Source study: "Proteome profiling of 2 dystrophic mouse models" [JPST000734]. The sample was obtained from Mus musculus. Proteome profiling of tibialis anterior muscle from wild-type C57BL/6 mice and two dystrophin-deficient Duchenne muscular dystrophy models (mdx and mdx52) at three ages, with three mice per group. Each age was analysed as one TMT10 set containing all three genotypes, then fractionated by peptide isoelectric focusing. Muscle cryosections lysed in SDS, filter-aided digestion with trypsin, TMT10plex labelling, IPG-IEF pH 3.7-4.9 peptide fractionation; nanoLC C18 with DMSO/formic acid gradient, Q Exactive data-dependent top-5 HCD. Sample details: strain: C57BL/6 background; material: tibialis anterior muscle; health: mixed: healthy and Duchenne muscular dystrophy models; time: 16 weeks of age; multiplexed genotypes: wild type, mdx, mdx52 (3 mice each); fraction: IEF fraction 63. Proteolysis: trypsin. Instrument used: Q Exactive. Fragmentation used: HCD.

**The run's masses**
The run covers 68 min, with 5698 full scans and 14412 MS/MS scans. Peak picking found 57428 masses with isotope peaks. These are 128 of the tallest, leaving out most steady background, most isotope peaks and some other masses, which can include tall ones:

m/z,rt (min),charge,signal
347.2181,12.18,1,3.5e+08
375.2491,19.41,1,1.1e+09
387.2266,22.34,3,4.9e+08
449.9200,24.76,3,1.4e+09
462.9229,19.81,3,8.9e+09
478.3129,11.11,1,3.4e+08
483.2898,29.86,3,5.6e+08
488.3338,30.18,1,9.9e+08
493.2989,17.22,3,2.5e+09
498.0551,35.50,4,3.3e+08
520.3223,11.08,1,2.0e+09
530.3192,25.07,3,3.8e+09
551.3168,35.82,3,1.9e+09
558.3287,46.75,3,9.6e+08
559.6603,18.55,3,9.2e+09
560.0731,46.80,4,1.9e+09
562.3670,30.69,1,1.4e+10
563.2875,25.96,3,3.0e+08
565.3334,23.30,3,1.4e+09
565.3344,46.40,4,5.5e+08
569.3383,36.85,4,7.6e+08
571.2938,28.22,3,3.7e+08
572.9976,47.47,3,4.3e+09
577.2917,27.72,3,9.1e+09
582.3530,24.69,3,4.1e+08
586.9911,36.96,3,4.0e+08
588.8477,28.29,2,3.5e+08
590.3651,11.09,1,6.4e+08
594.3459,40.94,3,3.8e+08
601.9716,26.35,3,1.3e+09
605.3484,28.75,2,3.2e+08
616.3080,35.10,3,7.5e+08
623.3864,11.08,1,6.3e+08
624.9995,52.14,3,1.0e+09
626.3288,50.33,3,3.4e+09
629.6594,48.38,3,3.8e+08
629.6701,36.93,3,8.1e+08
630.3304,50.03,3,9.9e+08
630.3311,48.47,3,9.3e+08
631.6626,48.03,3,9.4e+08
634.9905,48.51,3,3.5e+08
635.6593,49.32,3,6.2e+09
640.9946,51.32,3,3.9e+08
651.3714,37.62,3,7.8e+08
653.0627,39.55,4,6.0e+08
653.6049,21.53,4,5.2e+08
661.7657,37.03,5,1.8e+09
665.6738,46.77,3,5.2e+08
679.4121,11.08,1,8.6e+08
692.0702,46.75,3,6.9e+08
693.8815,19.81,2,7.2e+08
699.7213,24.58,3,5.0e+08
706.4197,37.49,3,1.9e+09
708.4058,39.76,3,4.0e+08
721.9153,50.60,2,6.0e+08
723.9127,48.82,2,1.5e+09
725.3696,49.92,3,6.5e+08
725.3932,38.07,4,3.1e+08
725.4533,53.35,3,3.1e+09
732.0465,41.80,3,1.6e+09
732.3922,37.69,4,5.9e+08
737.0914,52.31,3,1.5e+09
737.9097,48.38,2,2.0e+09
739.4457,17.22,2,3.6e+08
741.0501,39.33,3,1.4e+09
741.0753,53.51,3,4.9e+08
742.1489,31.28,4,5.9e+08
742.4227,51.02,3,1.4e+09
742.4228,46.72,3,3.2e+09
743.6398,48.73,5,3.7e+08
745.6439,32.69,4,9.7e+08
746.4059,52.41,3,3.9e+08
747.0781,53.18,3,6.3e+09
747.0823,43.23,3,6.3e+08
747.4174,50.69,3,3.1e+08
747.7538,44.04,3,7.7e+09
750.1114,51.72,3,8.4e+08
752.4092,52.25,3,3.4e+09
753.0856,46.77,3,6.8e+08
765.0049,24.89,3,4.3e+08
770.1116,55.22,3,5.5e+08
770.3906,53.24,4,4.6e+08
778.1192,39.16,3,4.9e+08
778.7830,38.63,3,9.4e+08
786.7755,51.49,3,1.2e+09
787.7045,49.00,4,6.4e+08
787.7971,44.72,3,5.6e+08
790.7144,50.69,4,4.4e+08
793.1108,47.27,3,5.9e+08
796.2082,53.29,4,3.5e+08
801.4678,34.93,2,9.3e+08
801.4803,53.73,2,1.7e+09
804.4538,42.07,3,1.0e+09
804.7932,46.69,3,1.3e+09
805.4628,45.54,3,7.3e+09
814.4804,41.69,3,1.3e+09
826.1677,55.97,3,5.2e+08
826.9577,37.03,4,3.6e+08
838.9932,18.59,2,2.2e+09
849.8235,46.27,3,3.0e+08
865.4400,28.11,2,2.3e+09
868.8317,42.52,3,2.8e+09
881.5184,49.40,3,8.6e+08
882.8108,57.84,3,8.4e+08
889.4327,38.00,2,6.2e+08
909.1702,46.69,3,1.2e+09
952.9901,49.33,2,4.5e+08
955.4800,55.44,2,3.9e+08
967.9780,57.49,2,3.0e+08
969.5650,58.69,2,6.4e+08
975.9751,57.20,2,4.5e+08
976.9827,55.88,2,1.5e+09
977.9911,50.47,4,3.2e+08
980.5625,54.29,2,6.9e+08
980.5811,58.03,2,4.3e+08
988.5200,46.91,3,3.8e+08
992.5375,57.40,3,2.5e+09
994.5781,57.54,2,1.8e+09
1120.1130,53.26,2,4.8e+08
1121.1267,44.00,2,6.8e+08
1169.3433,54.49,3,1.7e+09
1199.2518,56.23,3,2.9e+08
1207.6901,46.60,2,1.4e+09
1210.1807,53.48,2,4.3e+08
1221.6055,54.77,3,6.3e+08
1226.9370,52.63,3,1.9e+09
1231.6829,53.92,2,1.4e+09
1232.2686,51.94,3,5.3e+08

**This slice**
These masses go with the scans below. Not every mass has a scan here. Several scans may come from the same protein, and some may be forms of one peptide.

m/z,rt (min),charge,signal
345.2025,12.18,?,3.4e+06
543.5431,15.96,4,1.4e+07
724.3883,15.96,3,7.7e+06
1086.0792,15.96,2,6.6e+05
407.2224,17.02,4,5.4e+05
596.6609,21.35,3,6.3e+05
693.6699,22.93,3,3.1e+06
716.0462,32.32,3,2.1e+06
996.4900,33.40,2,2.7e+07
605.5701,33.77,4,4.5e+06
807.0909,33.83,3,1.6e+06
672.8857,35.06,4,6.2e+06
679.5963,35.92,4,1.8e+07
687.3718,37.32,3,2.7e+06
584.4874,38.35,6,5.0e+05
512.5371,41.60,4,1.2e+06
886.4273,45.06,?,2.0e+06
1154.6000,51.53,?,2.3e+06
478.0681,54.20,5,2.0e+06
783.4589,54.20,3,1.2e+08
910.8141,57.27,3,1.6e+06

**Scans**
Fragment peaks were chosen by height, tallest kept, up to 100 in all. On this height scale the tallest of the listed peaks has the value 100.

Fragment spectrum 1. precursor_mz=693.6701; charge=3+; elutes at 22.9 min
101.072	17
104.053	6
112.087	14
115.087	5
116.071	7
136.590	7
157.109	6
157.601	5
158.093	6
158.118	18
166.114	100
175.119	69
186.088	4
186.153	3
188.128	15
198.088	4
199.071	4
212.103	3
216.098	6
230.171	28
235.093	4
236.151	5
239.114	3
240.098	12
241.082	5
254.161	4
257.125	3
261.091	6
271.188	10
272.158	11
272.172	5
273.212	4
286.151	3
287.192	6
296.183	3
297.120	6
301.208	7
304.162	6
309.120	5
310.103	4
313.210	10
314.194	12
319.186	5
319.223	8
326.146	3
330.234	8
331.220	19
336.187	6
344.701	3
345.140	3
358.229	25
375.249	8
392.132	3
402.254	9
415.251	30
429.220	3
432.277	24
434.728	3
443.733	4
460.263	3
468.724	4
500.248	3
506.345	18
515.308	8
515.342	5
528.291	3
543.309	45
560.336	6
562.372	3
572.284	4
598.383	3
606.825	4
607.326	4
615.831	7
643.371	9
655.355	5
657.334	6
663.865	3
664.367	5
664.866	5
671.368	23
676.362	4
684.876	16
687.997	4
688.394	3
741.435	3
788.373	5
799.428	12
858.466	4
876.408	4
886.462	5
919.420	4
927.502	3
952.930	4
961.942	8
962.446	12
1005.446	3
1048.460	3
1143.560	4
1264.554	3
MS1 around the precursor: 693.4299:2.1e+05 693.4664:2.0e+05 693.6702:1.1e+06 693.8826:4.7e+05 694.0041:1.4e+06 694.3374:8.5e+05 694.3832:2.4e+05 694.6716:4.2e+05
Top candidate: [TMT6plex]-GAGQQQSQEMMEVDRR, probability 99%
Source protein: Protein phosphatase 1 regulatory subunit 7 (Ppp1r7, Q3UM45)
Fragment assignments:
y1	175.12
y2	331.22
y2(2+)	166.11
y7(2+)	468.72
b1	287.19
b2	358.23
b3	415.25
b4	543.31
b5	671.37
b6	799.43
b7	886.46
b9	1143.56
y1-18	157.11
y1-17	158.09
y2-18	313.21
y2-17	314.19
y2-17(2+)	157.60
y3-17	429.22
y4-17	528.29
y5-17	657.33
y6-17	788.37
y7-17	919.42
y8-17	1048.46
a2	330.23
a5	643.37
a7	858.47
p-17(3+)	688.00
internal-GQ	186.09
internal-QS-18	198.09
internal-QS	216.10
internal-QQ	257.13
internal-EM	261.09
internal-SQE	345.14
internal-EMM	392.13
internal-EVDR	500.25
Q immonium	101.07
M immonium	104.05
R-17 immonium	112.09
whole tag	230.17

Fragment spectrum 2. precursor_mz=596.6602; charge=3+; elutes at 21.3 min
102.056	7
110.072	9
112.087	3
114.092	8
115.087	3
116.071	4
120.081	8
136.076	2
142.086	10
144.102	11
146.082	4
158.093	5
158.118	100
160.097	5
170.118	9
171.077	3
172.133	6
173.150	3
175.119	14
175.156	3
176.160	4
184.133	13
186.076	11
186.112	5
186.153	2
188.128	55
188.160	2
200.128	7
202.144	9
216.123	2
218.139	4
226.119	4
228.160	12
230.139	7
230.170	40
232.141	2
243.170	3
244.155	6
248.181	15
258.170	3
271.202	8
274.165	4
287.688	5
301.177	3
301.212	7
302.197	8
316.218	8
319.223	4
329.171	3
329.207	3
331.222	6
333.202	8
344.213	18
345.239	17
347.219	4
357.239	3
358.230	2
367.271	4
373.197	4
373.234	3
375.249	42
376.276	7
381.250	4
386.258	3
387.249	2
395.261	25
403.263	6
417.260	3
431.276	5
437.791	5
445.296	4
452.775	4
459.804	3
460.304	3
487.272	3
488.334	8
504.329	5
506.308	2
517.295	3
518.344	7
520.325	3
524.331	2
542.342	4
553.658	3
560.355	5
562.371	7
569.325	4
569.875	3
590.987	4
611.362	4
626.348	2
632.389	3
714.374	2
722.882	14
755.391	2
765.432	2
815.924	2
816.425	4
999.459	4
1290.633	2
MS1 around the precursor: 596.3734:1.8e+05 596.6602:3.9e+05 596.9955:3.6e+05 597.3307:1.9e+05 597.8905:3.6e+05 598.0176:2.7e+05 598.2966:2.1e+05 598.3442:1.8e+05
Top candidate: [TMT6plex]-NPQGEEDSK[TMT6plex]LGR, probability 90%
Source protein: Cytosolic phospholipase A2 epsilon (Pla2g4e, Q50L42)
Fragment assignments:
y1	175.12
y2	232.14
y5(2+)	395.26
y6(2+)	452.78
y7(2+)	517.30
y11(2+)	722.88
b1	344.21
b3	569.33
b4	626.35
b5	755.39
b7	999.46
y1-17	158.09
y5-18(2+)	386.26
y11-17(2+)	714.37
a1	316.22
p-17(3+)	590.99
E immonium	102.06
R-17 immonium	112.09
whole tag	230.17

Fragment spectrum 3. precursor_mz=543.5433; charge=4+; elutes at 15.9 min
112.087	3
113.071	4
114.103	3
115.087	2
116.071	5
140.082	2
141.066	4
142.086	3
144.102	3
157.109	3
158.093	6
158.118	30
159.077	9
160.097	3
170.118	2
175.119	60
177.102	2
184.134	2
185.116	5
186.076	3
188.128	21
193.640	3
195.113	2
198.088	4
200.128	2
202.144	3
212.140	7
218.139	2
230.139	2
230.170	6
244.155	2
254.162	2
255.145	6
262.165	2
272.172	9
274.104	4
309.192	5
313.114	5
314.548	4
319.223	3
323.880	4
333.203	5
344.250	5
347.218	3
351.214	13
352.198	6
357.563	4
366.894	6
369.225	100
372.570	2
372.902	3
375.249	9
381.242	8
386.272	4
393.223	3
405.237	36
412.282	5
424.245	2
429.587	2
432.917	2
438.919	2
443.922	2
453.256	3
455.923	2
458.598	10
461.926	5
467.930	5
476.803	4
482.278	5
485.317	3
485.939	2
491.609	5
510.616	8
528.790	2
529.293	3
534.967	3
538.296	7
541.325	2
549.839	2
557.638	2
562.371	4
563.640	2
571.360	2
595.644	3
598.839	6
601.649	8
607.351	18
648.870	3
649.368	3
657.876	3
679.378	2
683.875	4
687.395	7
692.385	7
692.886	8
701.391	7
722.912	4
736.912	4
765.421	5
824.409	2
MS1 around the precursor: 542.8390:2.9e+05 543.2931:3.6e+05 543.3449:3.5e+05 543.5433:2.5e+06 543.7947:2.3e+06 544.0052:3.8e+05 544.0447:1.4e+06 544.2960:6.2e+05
Top candidate: [TMT6plex]-RPK[TMT6plex]EEDTSAGTGDPPR, probability 99%
Source protein: Ubiquitin carboxyl-terminal hydrolase 5 (Usp5, P56399)
Fragment assignments:
y1	175.12
y2	272.17
y3	369.23
y3(2+)	185.12
b1	386.27
b1(2+)	193.64
b4(2+)	485.32
b4(3+)	323.88
b5(2+)	549.84
b5(3+)	366.89
b6(2+)	607.35
b6(3+)	405.24
b7(2+)	657.88
b7(3+)	438.92
b8(2+)	701.39
b8(3+)	467.93
b9(2+)	736.91
b9(3+)	491.61
b10(2+)	765.42
b10(3+)	510.62
b13(3+)	601.65
y1-18	157.11
y1-17	158.09
y2-18	254.16
y2-17	255.15
y3-18	351.21
y3-17	352.20
b3-17(2+)	412.28
b4-17(2+)	476.80
b5-17(2+)	541.33
b6-17(2+)	598.84
b7-18(2+)	648.87
b7-17(2+)	649.37
b8-18(2+)	692.39
internal-SA-18	141.07
internal-SA	159.08
internal-PP	195.11
internal-TGD	274.10
R-17 immonium	112.09
whole tag	230.17
b8-18(2+) isotope	692.89

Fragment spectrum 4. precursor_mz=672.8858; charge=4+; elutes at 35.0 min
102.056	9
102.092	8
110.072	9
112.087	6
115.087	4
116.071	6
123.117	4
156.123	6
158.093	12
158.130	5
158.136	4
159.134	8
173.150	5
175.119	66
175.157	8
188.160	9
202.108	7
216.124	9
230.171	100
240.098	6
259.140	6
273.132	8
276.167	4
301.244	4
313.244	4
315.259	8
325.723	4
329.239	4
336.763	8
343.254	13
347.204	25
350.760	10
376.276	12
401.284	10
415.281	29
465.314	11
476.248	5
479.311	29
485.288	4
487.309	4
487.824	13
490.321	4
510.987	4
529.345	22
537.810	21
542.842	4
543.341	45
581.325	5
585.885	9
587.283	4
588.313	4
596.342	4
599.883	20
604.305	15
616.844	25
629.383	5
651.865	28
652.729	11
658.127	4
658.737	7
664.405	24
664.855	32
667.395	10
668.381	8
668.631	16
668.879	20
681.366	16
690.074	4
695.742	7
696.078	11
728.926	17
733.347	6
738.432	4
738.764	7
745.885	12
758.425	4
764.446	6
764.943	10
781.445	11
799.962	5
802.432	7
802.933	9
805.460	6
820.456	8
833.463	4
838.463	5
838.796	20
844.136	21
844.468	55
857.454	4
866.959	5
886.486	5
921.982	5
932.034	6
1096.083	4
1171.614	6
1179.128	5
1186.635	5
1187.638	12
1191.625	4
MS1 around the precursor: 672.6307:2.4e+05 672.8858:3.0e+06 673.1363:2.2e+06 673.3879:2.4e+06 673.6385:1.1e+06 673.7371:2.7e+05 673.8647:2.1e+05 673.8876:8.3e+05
Top candidate: [TMT6plex]-LK[TMT6plex]EQQLEEAAK[TMT6plex]EQEATR, probability 99%
Source protein: Nuclear mitotic apparatus protein 1 (Numa1, E9Q7G0)
Fragment assignments:
y1	175.12
y2	276.17
y3	347.20
y4	476.25
y5	604.31
y6	733.35
y8(2+)	581.33
y9(2+)	616.84
y10(2+)	681.37
y11(2+)	745.89
y12(2+)	802.43
b1	343.25
b2(2+)	350.76
b3(2+)	415.28
b4(2+)	479.31
b5(2+)	543.34
b6(2+)	599.88
b7(2+)	664.41
b8(2+)	728.93
b9(2+)	764.45
b10(2+)	799.96
b11(3+)	652.73
b12(3+)	695.74
b13(3+)	738.43
b14(3+)	781.45
y1-17	158.09
y2-17	259.14
y5-17	587.28
y13-18(2+)	857.45
y14-17(2+)	921.98
a1	315.26
p-18(4+)	668.38
p-17(4+)	668.63
internal-K[TMT6plex]E	487.31
internal-EAAK[TMT6plex]	629.38
E immonium	102.06
R-17 immonium	112.09
whole tag	230.17
p-17(4+) isotope	668.88
b12(3+) isotope	696.08
b13(3+) isotope	738.76
b9(2+) isotope	764.94
y12(2+) isotope	802.93

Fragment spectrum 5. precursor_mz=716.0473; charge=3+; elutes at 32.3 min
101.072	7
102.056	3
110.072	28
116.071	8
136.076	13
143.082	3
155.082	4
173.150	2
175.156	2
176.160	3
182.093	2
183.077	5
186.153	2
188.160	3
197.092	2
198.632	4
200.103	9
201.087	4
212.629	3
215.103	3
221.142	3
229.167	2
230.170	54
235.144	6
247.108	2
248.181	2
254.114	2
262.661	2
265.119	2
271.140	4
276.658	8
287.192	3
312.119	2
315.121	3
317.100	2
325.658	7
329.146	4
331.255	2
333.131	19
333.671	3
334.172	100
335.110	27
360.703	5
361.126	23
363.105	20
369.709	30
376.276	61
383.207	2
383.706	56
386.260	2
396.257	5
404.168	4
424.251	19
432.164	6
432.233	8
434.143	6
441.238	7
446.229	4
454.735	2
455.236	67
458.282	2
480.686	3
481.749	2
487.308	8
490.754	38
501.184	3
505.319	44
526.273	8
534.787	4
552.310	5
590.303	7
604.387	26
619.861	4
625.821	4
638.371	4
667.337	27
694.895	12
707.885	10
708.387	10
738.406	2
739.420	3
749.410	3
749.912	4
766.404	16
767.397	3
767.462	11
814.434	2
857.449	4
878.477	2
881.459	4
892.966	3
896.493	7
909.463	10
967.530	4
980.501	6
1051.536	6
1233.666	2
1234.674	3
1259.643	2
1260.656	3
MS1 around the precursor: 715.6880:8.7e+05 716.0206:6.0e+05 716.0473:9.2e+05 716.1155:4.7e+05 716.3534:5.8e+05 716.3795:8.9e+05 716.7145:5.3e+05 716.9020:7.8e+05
Top candidate: [TMT6plex]-GHQDVE[Methyl]AAQAEYVEK[TMT6plex], probability 90%
Source protein: Propionyl-CoA carboxylase beta chain, mitochondrial (Pccb, Q99MN9)
Fragment assignments:
y1	376.28
y2	505.32
y3	604.39
y5	896.49
y6	967.53
b1	287.19
b2	424.25
b2(2+)	212.63
b3	552.31
b3(2+)	276.66
b4	667.34
b4(2+)	334.17
b5	766.40
b5(2+)	383.71
b6	909.46
b6(2+)	455.24
b7	980.50
b7(2+)	490.75
b8	1051.54
b8(2+)	526.27
b9(2+)	590.30
b10(2+)	625.82
y2-18	487.31
y5-18	878.48
b4-17(2+)	325.66
b6-18(2+)	446.23
b7-18(2+)	481.75
a2	396.26
a5	738.41
internal-AA	143.08
internal-AE-18	183.08
internal-AQ	200.10
internal-AE	201.09
internal-DV	215.10
internal-AAQ	271.14
internal-QAE	329.15
Q immonium	101.07
E immonium	102.06
H immonium	110.07
Y immonium	136.08
whole tag	230.17

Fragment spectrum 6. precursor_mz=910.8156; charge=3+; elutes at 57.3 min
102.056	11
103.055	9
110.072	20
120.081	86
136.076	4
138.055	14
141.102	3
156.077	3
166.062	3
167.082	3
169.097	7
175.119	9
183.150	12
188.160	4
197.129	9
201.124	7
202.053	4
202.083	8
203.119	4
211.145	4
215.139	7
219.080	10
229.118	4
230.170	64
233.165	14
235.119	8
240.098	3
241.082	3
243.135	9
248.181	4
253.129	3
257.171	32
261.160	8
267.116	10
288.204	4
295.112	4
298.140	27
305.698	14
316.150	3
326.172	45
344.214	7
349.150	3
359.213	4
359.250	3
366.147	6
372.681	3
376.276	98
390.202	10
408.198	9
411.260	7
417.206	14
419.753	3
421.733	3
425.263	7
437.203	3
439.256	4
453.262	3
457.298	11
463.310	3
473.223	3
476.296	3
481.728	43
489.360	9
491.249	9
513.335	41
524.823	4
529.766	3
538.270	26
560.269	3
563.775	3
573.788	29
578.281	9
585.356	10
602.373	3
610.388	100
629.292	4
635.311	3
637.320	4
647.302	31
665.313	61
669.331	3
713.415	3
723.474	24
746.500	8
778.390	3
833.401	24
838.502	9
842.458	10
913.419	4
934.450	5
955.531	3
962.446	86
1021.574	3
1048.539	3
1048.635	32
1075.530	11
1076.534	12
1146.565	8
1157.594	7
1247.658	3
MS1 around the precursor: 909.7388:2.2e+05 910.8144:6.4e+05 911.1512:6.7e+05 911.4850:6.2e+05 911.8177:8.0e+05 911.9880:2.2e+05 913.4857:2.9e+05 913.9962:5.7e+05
Top candidate: [TMT6plex]-C[Carbamidomethyl]TSSPAEIAM[Oxidation]FLEPLDLPHK[TMT6plex], probability 99%
Source protein: Sentrin-specific protease 8 (Senp8, Q9D2Z4)
Fragment assignments:
y1	376.28
y2	513.34
y2(2+)	257.17
y3	610.39
y3(2+)	305.70
y4	723.47
y5	838.50
y5(2+)	419.75
y6(2+)	476.30
y7	1048.64
y7(2+)	524.82
b1	390.20
b2	491.25
b3	578.28
b4	665.31
b6	833.40
b7	962.45
b8	1075.53
b9	1146.57
y1-17	359.25
b3-18	560.27
b4-18	647.30
a4	637.32
a7	934.45
internal-PA-28	141.10
internal-PA	169.10
internal-PL-28	183.15
internal-LD-28	201.12
internal-PL	211.15
internal-EI-28	215.14
internal-AM[Oxidation]	219.08
internal-LD	229.12
internal-FL-28	233.17
internal-PH	235.12
internal-EI	243.14
internal-FL	261.16
internal-M[Oxidation]F-28	267.12
internal-M[Oxidation]F	295.11
internal-PAE	298.14
internal-PLD	326.17
internal-AM[Oxidation]F	366.15
internal-M[Oxidation]FL	408.20
internal-PLDL	439.26
E immonium	102.06
H immonium	110.07
F immonium	120.08
whole tag	230.17
b8 isotope	1076.53

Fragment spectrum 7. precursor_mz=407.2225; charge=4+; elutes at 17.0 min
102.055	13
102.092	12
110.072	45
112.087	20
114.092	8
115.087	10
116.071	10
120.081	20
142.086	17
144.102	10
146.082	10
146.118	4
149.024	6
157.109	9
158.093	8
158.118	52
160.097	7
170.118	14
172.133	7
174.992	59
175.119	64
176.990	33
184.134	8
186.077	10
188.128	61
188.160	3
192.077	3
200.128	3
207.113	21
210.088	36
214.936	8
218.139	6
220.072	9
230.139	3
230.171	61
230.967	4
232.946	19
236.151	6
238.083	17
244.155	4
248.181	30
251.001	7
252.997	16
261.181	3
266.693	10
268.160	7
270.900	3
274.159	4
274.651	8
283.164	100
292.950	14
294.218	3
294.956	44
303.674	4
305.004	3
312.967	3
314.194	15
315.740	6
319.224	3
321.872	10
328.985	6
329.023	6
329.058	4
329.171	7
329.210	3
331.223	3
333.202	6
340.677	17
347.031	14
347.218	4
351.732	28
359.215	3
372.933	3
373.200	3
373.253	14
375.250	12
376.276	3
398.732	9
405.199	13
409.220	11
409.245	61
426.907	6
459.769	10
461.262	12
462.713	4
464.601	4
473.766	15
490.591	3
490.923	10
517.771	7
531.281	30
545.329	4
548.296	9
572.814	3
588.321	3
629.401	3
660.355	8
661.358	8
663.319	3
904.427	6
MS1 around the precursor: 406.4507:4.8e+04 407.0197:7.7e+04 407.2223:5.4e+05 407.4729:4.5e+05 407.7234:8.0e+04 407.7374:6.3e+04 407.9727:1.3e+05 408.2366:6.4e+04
Top candidate: [TMT6plex]-K[TMT6plex]DDEDSFRR, probability 99%
Source protein: 5'-3' exoribonuclease 2 (Xrn2, Q9DBR1)
Fragment assignments:
y1	175.12
y2	331.22
y4(2+)	283.16
y5(2+)	340.68
y6(2+)	405.20
y7(2+)	462.71
b1(2+)	294.22
b2(2+)	351.73
b3(2+)	409.25
b4(2+)	473.77
b5(2+)	531.28
y1-18	157.11
y1-17	158.09
y2-17	314.19
y3-17	461.26
y4-17	548.30
y4-18(2+)	274.16
y4-17(2+)	274.65
y5-17	663.32
E immonium	102.06
R-17 immonium	112.09
F immonium	120.08
whole tag	230.17

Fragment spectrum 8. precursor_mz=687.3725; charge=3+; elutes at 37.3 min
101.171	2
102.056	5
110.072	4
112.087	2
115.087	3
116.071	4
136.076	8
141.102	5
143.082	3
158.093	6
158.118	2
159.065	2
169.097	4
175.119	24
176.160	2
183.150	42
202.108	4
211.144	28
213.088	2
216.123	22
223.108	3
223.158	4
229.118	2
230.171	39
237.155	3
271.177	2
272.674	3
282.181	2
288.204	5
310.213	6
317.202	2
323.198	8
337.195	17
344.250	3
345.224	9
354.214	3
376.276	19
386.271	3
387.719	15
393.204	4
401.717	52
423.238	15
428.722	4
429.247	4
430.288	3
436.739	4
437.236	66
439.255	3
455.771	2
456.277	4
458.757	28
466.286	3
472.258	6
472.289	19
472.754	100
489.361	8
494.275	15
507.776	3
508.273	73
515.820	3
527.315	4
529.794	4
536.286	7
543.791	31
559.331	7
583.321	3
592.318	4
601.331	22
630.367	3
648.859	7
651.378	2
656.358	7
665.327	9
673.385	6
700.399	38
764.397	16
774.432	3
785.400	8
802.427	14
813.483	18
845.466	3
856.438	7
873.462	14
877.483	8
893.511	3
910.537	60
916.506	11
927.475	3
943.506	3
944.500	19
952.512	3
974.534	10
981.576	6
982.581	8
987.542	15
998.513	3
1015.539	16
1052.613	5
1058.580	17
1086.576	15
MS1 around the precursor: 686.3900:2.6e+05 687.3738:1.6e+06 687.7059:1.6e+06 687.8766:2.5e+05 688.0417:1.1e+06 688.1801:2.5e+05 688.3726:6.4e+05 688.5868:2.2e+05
Top candidate: [TMT6plex]-RSAEEAAAAPLVETM[Oxidation]LR, probability 99%
Source protein: Carnosine synthase 1 (Carns1, Q6ZPS2)
Fragment assignments:
y1	175.12
y2	288.20
y4	536.29
y5	665.33
y6	764.40
y7	877.48
y8	974.53
b1	386.27
b2(2+)	237.16
b3(2+)	272.67
b4	673.39
b4(2+)	337.20
b5	802.43
b5(2+)	401.72
b6	873.46
b6(2+)	437.24
b7	944.50
b7(2+)	472.75
b8	1015.54
b8(2+)	508.27
b9	1086.58
b9(2+)	543.79
b10(2+)	592.32
b11(2+)	648.86
b16(2+)	943.51
y1-17	158.09
y2-17	271.18
y4-64	472.29
y5-64	601.33
y6-64	700.40
y7-64	813.48
y8-64	910.54
y9-64	981.58
y10-64	1052.61
b2-17	456.28
b3-17	527.32
b4-17	656.36
b5-17	785.40
b5-17(2+)	393.20
b6-17	856.44
b6-17(2+)	428.72
b7-17	927.48
b8-17	998.51
a5	774.43
a6	845.47
a7	916.51
a8	987.54
a9	1058.58
internal-AA-28	115.09
internal-AP-28	141.10
internal-AA	143.08
internal-AP	169.10
internal-PL-28	183.15
internal-PL	211.14
internal-VE	229.12
internal-APL	282.18
internal-PLV	310.21
internal-PLVE	439.26
E immonium	102.06
R-17 immonium	112.09
whole tag	230.17

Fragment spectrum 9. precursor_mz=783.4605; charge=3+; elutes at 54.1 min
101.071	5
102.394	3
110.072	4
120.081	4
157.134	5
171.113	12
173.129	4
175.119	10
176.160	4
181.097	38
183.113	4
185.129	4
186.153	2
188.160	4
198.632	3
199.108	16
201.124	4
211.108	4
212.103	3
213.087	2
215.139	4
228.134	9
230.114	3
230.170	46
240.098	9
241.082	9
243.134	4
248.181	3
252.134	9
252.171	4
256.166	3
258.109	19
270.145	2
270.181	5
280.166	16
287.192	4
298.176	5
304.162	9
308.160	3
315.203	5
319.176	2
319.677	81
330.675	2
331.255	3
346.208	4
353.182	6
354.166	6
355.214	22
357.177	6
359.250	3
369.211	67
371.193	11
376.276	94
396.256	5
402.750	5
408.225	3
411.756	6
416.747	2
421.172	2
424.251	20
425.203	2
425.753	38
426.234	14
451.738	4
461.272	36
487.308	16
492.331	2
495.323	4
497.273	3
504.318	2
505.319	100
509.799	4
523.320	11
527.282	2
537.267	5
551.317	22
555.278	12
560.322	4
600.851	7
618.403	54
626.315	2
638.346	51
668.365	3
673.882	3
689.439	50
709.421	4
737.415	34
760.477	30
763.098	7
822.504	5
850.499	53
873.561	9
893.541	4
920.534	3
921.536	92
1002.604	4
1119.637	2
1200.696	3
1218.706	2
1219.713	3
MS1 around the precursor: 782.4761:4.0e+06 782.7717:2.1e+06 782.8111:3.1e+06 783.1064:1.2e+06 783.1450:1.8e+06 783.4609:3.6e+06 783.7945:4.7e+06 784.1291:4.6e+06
Top candidate: [TMT6plex]-GHVDVLAPTVQELAALEK[TMT6plex], probability 99%
Source protein: ATP-dependent RNA helicase DDX1 (Ddx1, Q91VR5)
Fragment assignments:
y1	376.28
y2	505.32
y3	618.40
y4	689.44
y5	760.48
y6	873.56
y7	1002.60
b1	287.19
b2	424.25
b3	523.32
b4	638.35
b4(2+)	319.68
b5	737.42
b5(2+)	369.21
b6	850.50
b6(2+)	425.75
b7	921.54
b7(2+)	461.27
b8(2+)	509.80
b9	1119.64
b9(2+)	560.32
b10	1218.71
b11(2+)	673.88
y1-17	359.25
y2-18	487.31
b6-18(2+)	416.75
b9-18(2+)	551.32
b10-18	1200.70
b10-18(2+)	600.85
a2	396.26
a3	495.32
a5	709.42
a6	822.50
a7	893.54
internal-LA-28	157.13
internal-PT-28	171.11
internal-TV-28	173.13
internal-PT-18	181.10
internal-TV-18	183.11
internal-LA	185.13
internal-PT	199.11
internal-TV	201.12
internal-EL-28	215.14
internal-VQ	228.13
internal-QE-28	230.11
internal-QE-18	240.10
internal-EL	243.13
internal-APT-18	252.13
internal-LAA	256.17
internal-QE	258.11
internal-APT	270.15
internal-PTV-18	280.17
internal-PTV	298.18
internal-QEL-18	353.18
internal-VQE	357.18
internal-QEL	371.19
internal-PTVQ	426.23
internal-PTVQE	555.28
internal-PTVQEL	668.37
Q immonium	101.07
H immonium	110.07
whole tag	230.17
b10 isotope	1219.71

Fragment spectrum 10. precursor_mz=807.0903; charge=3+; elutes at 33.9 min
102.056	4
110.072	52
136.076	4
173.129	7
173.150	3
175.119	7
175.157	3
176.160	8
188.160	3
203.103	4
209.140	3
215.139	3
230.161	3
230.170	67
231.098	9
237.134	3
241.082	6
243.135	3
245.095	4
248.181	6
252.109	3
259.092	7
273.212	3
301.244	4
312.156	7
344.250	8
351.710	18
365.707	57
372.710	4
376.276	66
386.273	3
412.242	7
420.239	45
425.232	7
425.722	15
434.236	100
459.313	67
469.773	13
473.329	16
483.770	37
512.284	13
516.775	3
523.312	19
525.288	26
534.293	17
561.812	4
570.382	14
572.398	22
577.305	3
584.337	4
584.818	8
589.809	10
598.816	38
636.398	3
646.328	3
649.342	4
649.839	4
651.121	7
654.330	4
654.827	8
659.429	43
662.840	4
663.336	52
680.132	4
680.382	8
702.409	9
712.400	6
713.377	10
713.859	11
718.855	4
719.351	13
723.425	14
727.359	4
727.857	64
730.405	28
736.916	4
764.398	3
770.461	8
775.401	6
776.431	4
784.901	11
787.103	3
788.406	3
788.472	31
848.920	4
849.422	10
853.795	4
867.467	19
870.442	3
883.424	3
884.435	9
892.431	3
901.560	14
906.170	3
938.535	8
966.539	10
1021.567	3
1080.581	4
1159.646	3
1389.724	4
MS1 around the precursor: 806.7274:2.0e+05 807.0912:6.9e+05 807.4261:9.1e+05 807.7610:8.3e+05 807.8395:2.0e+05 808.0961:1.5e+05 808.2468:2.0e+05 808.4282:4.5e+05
Top candidate: [TMT6plex]-RASGEHVTEEEIESLM[Oxidation]K[TMT6plex], probability 99%
Source protein: Troponin C, skeletal muscle (Tnnc2, P20801)
Fragment assignments:
y1	376.28
y2	523.31
y3	636.40
y4	723.43
b1	386.27
b5	730.41
b5(2+)	365.71
b6	867.47
b6(2+)	434.24
b7	966.54
b7(2+)	483.77
b8(2+)	534.29
b9(2+)	598.82
b10(2+)	663.34
b11(2+)	727.86
b13(2+)	848.92
b14(2+)	892.43
y2-64	459.31
y3-64	572.40
y4-64	659.43
y5-64	788.47
y6-64	901.56
y8-64	1159.65
y10-64	1389.72
b4-17	584.34
b5-18	712.40
b5-17	713.38
b6-18(2+)	425.23
b6-17(2+)	425.72
b8-18(2+)	525.29
b9-18(2+)	589.81
b10-18(2+)	654.33
b10-17(2+)	654.83
b11-18(2+)	718.86
b11-17(2+)	719.35
b12-18(2+)	775.40
b14-18(2+)	883.42
a5	702.41
a7	938.54
internal-TE-28	203.10
internal-HV-28	209.14
internal-EI-28	215.14
internal-TE	231.10
internal-HV	237.13
internal-EE-18	241.08
internal-EI	243.14
internal-EE	259.09
E immonium	102.06
H immonium	110.07
whole tag	230.17

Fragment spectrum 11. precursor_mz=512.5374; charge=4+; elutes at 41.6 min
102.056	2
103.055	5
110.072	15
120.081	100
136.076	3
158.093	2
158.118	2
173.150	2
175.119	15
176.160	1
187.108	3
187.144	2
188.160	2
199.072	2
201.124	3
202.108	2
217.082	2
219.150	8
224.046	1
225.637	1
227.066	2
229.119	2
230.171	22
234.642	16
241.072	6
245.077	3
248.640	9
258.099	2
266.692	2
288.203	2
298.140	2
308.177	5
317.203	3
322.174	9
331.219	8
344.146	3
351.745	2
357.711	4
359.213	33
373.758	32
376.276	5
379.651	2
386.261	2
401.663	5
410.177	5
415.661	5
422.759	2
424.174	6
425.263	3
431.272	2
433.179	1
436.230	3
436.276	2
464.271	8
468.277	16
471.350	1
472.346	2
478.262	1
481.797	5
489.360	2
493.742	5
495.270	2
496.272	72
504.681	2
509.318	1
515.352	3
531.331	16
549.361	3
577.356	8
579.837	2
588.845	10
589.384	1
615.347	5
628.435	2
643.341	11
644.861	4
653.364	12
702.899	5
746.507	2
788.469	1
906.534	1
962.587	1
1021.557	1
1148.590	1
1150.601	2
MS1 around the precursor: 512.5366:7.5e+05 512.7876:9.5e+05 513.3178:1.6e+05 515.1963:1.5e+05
Top candidate: [TMT6plex]-EHFVEDVTDTLK[TMT6plex]R, probability 99%
Source protein: Arf-GAP with Rho-GAP domain, ANK repeat and PH domain-containing protein 3 (Arap3, Q8R5G7)
Fragment assignments:
y1	175.12
y2(2+)	266.69
y4	746.51
y4(2+)	373.76
y5(2+)	431.27
y6	962.59
y6(2+)	481.80
y7(2+)	531.33
y8(2+)	588.85
y9(2+)	653.36
y10(2+)	702.90
b1	359.21
b2	496.27
b2(2+)	248.64
b3	643.34
b3(2+)	322.17
b5(2+)	436.23
b6(2+)	493.74
y1-17	158.09
y2-17	515.35
y3-17	628.44
y5-17(2+)	422.76
y8-18(2+)	579.84
b2-18	478.26
a1	331.22
a2	468.28
a3	615.35
internal-TD-18	199.07
internal-VT	201.12
internal-TD	217.08
internal-ED-18	227.07
internal-VE	229.12
internal-ED	245.08
internal-VED	344.15
internal-LK[TMT6plex]	471.35
E immonium	102.06
H immonium	110.07
F immonium	120.08
whole tag	230.17

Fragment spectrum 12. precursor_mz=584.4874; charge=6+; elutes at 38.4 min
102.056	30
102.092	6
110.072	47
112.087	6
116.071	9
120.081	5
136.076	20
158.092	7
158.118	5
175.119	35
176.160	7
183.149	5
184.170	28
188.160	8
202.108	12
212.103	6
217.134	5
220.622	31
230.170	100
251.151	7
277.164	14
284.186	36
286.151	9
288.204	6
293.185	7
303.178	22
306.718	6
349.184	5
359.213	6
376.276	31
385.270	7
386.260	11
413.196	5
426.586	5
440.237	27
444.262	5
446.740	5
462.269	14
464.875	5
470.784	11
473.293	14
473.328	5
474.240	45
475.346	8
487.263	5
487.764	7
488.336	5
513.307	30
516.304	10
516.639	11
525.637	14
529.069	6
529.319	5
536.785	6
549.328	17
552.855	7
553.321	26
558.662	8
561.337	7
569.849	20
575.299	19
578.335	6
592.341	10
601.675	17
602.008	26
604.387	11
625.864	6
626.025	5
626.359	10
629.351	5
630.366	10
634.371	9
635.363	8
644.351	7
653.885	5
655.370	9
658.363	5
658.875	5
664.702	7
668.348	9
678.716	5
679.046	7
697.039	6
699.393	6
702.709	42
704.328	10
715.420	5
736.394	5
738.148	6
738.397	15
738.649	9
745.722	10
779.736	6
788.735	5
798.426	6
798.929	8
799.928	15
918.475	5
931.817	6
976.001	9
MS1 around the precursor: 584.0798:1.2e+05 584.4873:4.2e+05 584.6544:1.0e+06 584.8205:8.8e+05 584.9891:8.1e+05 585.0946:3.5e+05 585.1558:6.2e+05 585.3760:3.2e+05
Top candidate: [TMT6plex]-EDE[Methyl]SIRPFK[TMT6plex]VETSDEEIK[TMT6plex]DLHQR, probability 80%
Source protein: Epoxide hydrolase 1 (Ephx1, Q9D379), if the peptide is right
Fragment assignments:
y1	175.12
y2	303.18
y3	440.24
y3(2+)	220.62
y4	553.32
y4(2+)	277.16
y5	668.35
y6(2+)	513.31
y7(2+)	569.85
y8(2+)	634.37
y11(2+)	799.93
b1	359.21
b2	474.24
b4	704.33
b6(2+)	487.26
b9(3+)	525.64
b10(3+)	558.66
b11(3+)	601.68
b12(3+)	635.36
b14(3+)	702.71
b15(3+)	745.72
b16(3+)	788.74
y1-17	158.09
y2-17	286.15
y7-17(2+)	561.34
internal-EIK[TMT6plex]D	715.42
E immonium	102.06
H immonium	110.07
R-17 immonium	112.09
F immonium	120.08
whole tag	230.17
b11(3+) isotope	602.01

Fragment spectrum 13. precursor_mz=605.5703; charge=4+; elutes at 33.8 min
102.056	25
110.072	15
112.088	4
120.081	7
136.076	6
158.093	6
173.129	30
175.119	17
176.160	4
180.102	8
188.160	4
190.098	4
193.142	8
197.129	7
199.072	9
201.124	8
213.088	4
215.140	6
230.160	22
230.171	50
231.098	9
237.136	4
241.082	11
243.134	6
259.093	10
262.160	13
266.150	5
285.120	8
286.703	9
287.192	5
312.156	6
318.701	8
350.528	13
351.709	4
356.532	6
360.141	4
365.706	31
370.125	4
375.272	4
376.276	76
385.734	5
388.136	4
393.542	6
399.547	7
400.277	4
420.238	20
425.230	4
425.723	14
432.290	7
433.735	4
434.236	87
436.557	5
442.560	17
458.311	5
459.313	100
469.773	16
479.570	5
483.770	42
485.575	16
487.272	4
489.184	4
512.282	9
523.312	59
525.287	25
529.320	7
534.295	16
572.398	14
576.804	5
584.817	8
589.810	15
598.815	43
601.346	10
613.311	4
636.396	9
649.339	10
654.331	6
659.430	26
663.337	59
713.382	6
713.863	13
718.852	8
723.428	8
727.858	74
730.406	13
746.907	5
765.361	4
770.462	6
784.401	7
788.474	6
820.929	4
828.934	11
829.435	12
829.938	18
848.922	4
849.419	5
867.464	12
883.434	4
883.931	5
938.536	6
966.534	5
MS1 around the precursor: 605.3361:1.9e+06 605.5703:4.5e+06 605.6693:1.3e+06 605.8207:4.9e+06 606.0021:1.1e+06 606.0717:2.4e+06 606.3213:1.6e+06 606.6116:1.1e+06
The same neutral mass as scan 10, in a different charge state and at about the same time. Shared peaks include scan 10's b9(2+), b10(2+), b11(2+), b13(2+), y1, y2, y3 and y4.
Top candidate: [TMT6plex]-RASGEHVTEEEIESLM[Oxidation]K[TMT6plex], probability 99%
Source protein: Troponin C, skeletal muscle (Tnnc2, P20801)
Fragment assignments:
y1	376.28
y2	523.31
y2(2+)	262.16
y3	636.40
y3(2+)	318.70
y4	723.43
b5	730.41
b5(2+)	365.71
b6	867.46
b6(2+)	434.24
b7	966.53
b7(2+)	483.77
b8(2+)	534.30
b8(3+)	356.53
b9(2+)	598.82
b9(3+)	399.55
b10(2+)	663.34
b10(3+)	442.56
b11(2+)	727.86
b11(3+)	485.58
b12(2+)	784.40
b13(2+)	848.92
y2-64	459.31
y2-64(2+)	230.16
y3-64	572.40
y3-64(2+)	286.70
y4-64	659.43
y5-64	788.47
b5-17	713.38
b6-18(2+)	425.23
b6-17(2+)	425.72
b8-18(2+)	525.29
b9-18(2+)	589.81
b10-18(2+)	654.33
b11-18(2+)	718.85
b14-18(2+)	883.43
b14-17(2+)	883.93
a7	938.54
internal-VT-28	173.13
internal-VT	201.12
internal-TE-18	213.09
internal-EI-28	215.14
internal-TE	231.10
internal-HV	237.14
internal-EE-18	241.08
internal-EI	243.13
internal-EE	259.09
internal-TEE	360.14
internal-EEE-18	370.13
internal-EEE	388.14
internal-TEEE	489.18
E immonium	102.06
H immonium	110.07
R-17 immonium	112.09
whole tag	230.17
b13(2+) isotope	849.42

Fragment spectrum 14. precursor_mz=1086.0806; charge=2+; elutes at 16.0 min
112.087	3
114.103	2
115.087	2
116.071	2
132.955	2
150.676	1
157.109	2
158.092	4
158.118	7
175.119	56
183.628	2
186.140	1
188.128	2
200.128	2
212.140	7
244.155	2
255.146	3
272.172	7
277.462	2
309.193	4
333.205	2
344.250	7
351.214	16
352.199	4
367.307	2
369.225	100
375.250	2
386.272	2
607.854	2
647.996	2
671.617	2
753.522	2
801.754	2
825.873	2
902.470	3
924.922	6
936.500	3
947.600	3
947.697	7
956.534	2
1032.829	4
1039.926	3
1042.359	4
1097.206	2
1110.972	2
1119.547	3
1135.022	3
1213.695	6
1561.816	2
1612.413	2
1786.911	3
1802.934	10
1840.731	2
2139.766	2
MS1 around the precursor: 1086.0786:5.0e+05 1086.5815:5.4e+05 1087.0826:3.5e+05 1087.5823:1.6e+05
The same neutral mass as scan 3, at another charge and at about the same time. The peaks in common include scan 3's b1, y1, y2 and y3.
Top candidate: [TMT6plex]-RPK[TMT6plex]EEDTSAGTGDPPR, probability 90%
Source protein: Ubiquitin carboxyl-terminal hydrolase 5 (Usp5, P56399)
Fragment assignments:
y1	175.12
y2	272.17
y3	369.23
b1	386.27
b6	1213.70
b13	1802.93
y1-18	157.11
y1-17	158.09
y2-17	255.15
y3-18	351.21
y3-17	352.20
R-17 immonium	112.09

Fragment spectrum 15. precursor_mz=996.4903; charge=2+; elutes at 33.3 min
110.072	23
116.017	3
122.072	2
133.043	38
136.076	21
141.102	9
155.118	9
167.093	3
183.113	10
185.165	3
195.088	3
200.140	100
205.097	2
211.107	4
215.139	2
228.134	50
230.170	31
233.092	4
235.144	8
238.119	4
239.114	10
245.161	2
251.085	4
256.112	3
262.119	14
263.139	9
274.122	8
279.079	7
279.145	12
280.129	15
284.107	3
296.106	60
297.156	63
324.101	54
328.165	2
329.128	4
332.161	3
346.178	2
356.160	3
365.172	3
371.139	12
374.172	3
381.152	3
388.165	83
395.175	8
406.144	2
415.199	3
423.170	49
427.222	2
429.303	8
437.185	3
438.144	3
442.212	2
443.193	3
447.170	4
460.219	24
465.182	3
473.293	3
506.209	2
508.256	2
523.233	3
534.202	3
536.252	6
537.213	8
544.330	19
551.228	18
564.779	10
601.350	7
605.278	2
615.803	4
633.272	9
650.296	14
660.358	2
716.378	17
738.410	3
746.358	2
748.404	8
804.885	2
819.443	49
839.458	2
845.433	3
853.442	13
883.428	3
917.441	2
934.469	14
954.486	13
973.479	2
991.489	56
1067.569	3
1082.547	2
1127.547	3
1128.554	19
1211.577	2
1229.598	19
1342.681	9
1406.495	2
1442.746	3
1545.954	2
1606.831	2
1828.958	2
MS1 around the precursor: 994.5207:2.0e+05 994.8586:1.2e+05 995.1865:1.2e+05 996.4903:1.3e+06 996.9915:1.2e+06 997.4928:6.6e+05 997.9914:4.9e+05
Top candidate: unknown

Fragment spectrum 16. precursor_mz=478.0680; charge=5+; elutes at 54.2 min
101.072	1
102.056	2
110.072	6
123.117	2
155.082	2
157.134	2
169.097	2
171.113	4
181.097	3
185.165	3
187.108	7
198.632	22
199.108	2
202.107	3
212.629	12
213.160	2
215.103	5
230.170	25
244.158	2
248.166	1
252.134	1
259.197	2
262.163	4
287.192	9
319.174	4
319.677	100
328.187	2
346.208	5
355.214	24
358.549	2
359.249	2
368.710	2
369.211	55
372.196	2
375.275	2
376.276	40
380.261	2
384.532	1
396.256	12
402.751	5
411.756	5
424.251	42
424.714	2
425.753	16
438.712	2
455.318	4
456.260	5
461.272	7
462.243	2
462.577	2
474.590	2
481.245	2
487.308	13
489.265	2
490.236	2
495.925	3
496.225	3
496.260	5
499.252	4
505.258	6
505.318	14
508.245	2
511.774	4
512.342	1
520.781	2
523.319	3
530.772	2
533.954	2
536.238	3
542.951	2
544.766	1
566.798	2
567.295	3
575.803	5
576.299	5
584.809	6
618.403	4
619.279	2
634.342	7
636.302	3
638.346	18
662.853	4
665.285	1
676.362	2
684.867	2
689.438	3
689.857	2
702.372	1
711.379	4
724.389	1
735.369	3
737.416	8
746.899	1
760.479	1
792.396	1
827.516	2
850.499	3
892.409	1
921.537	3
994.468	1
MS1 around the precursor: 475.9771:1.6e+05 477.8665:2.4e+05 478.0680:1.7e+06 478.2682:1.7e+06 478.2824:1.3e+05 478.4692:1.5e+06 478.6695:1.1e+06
Relative to scan 9, the neutral mass is about 37.94 Da heavier. Recurring here: scan 9's b6(2+), b7, b7(2+), y1, y2, y3, y4 and y5.
Top candidate: [TMT6plex]-GHVDVLAPTVQELAALEK[TMT6plex], carrying a calcium ion in place of two protons (+37.947 Da) at an undetermined site, probability 90%
Source protein: ATP-dependent RNA helicase DDX1 (Ddx1, Q91VR5)
Fragment assignments:
y1	376.28
y2	505.32
y3	618.40
y4	689.44
y5	760.48
y7(2+)	520.78
y8(2+)	584.81
y9(2+)	634.34
y10(2+)	684.87
b1	287.19
b2	424.25
b2(2+)	212.63
b3	523.32
b3(2+)	262.16
b4	638.35
b4(2+)	319.68
b5	737.42
b5(2+)	369.21
b6	850.50
b6(2+)	425.75
b7	921.54
b7(2+)	461.27
y1-17	359.25
y2-18	487.31
y2-18(2+)	244.16
y7-18(2+)	511.77
y8-18(2+)	575.80
y8-17(2+)	576.30
y11-18(2+)	724.39
a1	259.20
a2	396.26
internal-AP	169.10
internal-PT-28	171.11
internal-PT-18	181.10
internal-VL-28	185.17
internal-VD-28	187.11
internal-PT	199.11
internal-VL	213.16
internal-VD	215.10
internal-DVL	328.19
Q immonium	101.07
E immonium	102.06
H immonium	110.07
whole tag	230.17

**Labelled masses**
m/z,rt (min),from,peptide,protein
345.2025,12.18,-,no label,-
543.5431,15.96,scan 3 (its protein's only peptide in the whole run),[TMT6plex]-RPK[TMT6plex]EEDTSAGTGDPPR,Usp5 (rests on one peptide)
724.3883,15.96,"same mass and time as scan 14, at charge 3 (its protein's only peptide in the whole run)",[TMT6plex]-RPK[TMT6plex]EEDTSAGTGDPPR,Usp5 (rests on one peptide)
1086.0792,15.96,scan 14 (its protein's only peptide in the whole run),[TMT6plex]-RPK[TMT6plex]EEDTSAGTGDPPR,Usp5 (rests on one peptide)
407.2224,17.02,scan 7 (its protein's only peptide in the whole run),[TMT6plex]-K[TMT6plex]DDEDSFRR,Xrn2 (rests on one peptide)
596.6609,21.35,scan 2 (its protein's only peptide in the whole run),[TMT6plex]-NPQGEEDSK[TMT6plex]LGR,Pla2g4e (rests on one peptide)
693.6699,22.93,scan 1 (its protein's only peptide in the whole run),[TMT6plex]-GAGQQQSQEMMEVDRR,Ppp1r7 (rests on one peptide)
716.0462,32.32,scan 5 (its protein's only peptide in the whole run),[TMT6plex]-GHQDVE[Methyl]AAQAEYVEK[TMT6plex],Pccb (rests on one peptide)
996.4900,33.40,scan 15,no label,-
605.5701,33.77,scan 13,[TMT6plex]-RASGEHVTEEEIESLM[Oxidation]K[TMT6plex],Tnnc2
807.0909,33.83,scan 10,[TMT6plex]-RASGEHVTEEEIESLM[Oxidation]K[TMT6plex],Tnnc2
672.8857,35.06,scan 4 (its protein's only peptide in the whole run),[TMT6plex]-LK[TMT6plex]EQQLEEAAK[TMT6plex]EQEATR,Numa1 (rests on one peptide)
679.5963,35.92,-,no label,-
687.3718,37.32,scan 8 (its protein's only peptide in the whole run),[TMT6plex]-RSAEEAAAAPLVETM[Oxidation]LR,Carns1 (rests on one peptide)
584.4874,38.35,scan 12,[TMT6plex]-EDE[Methyl]SIRPFK[TMT6plex]VETSDEEIK[TMT6plex]DLHQR (uncertain),"Ephx1, if the peptide is right"
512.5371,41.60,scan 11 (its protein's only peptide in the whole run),[TMT6plex]-EHFVEDVTDTLK[TMT6plex]R,Arap3 (rests on one peptide)
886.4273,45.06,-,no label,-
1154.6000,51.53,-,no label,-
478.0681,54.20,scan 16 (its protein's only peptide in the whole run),"[TMT6plex]-GHVDVLAPTVQELAALEK[TMT6plex] and a calcium ion in place of two protons (+37.947 Da), position not fixed by the fragments",Ddx1 (rests on one peptide)
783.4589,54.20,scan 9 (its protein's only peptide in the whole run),[TMT6plex]-GHVDVLAPTVQELAALEK[TMT6plex],Ddx1 (rests on one peptide)
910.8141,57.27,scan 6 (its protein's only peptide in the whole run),[TMT6plex]-C[Carbamidomethyl]TSSPAEIAM[Oxidation]FLEPLDLPHK[TMT6plex],Senp8 (rests on one peptide)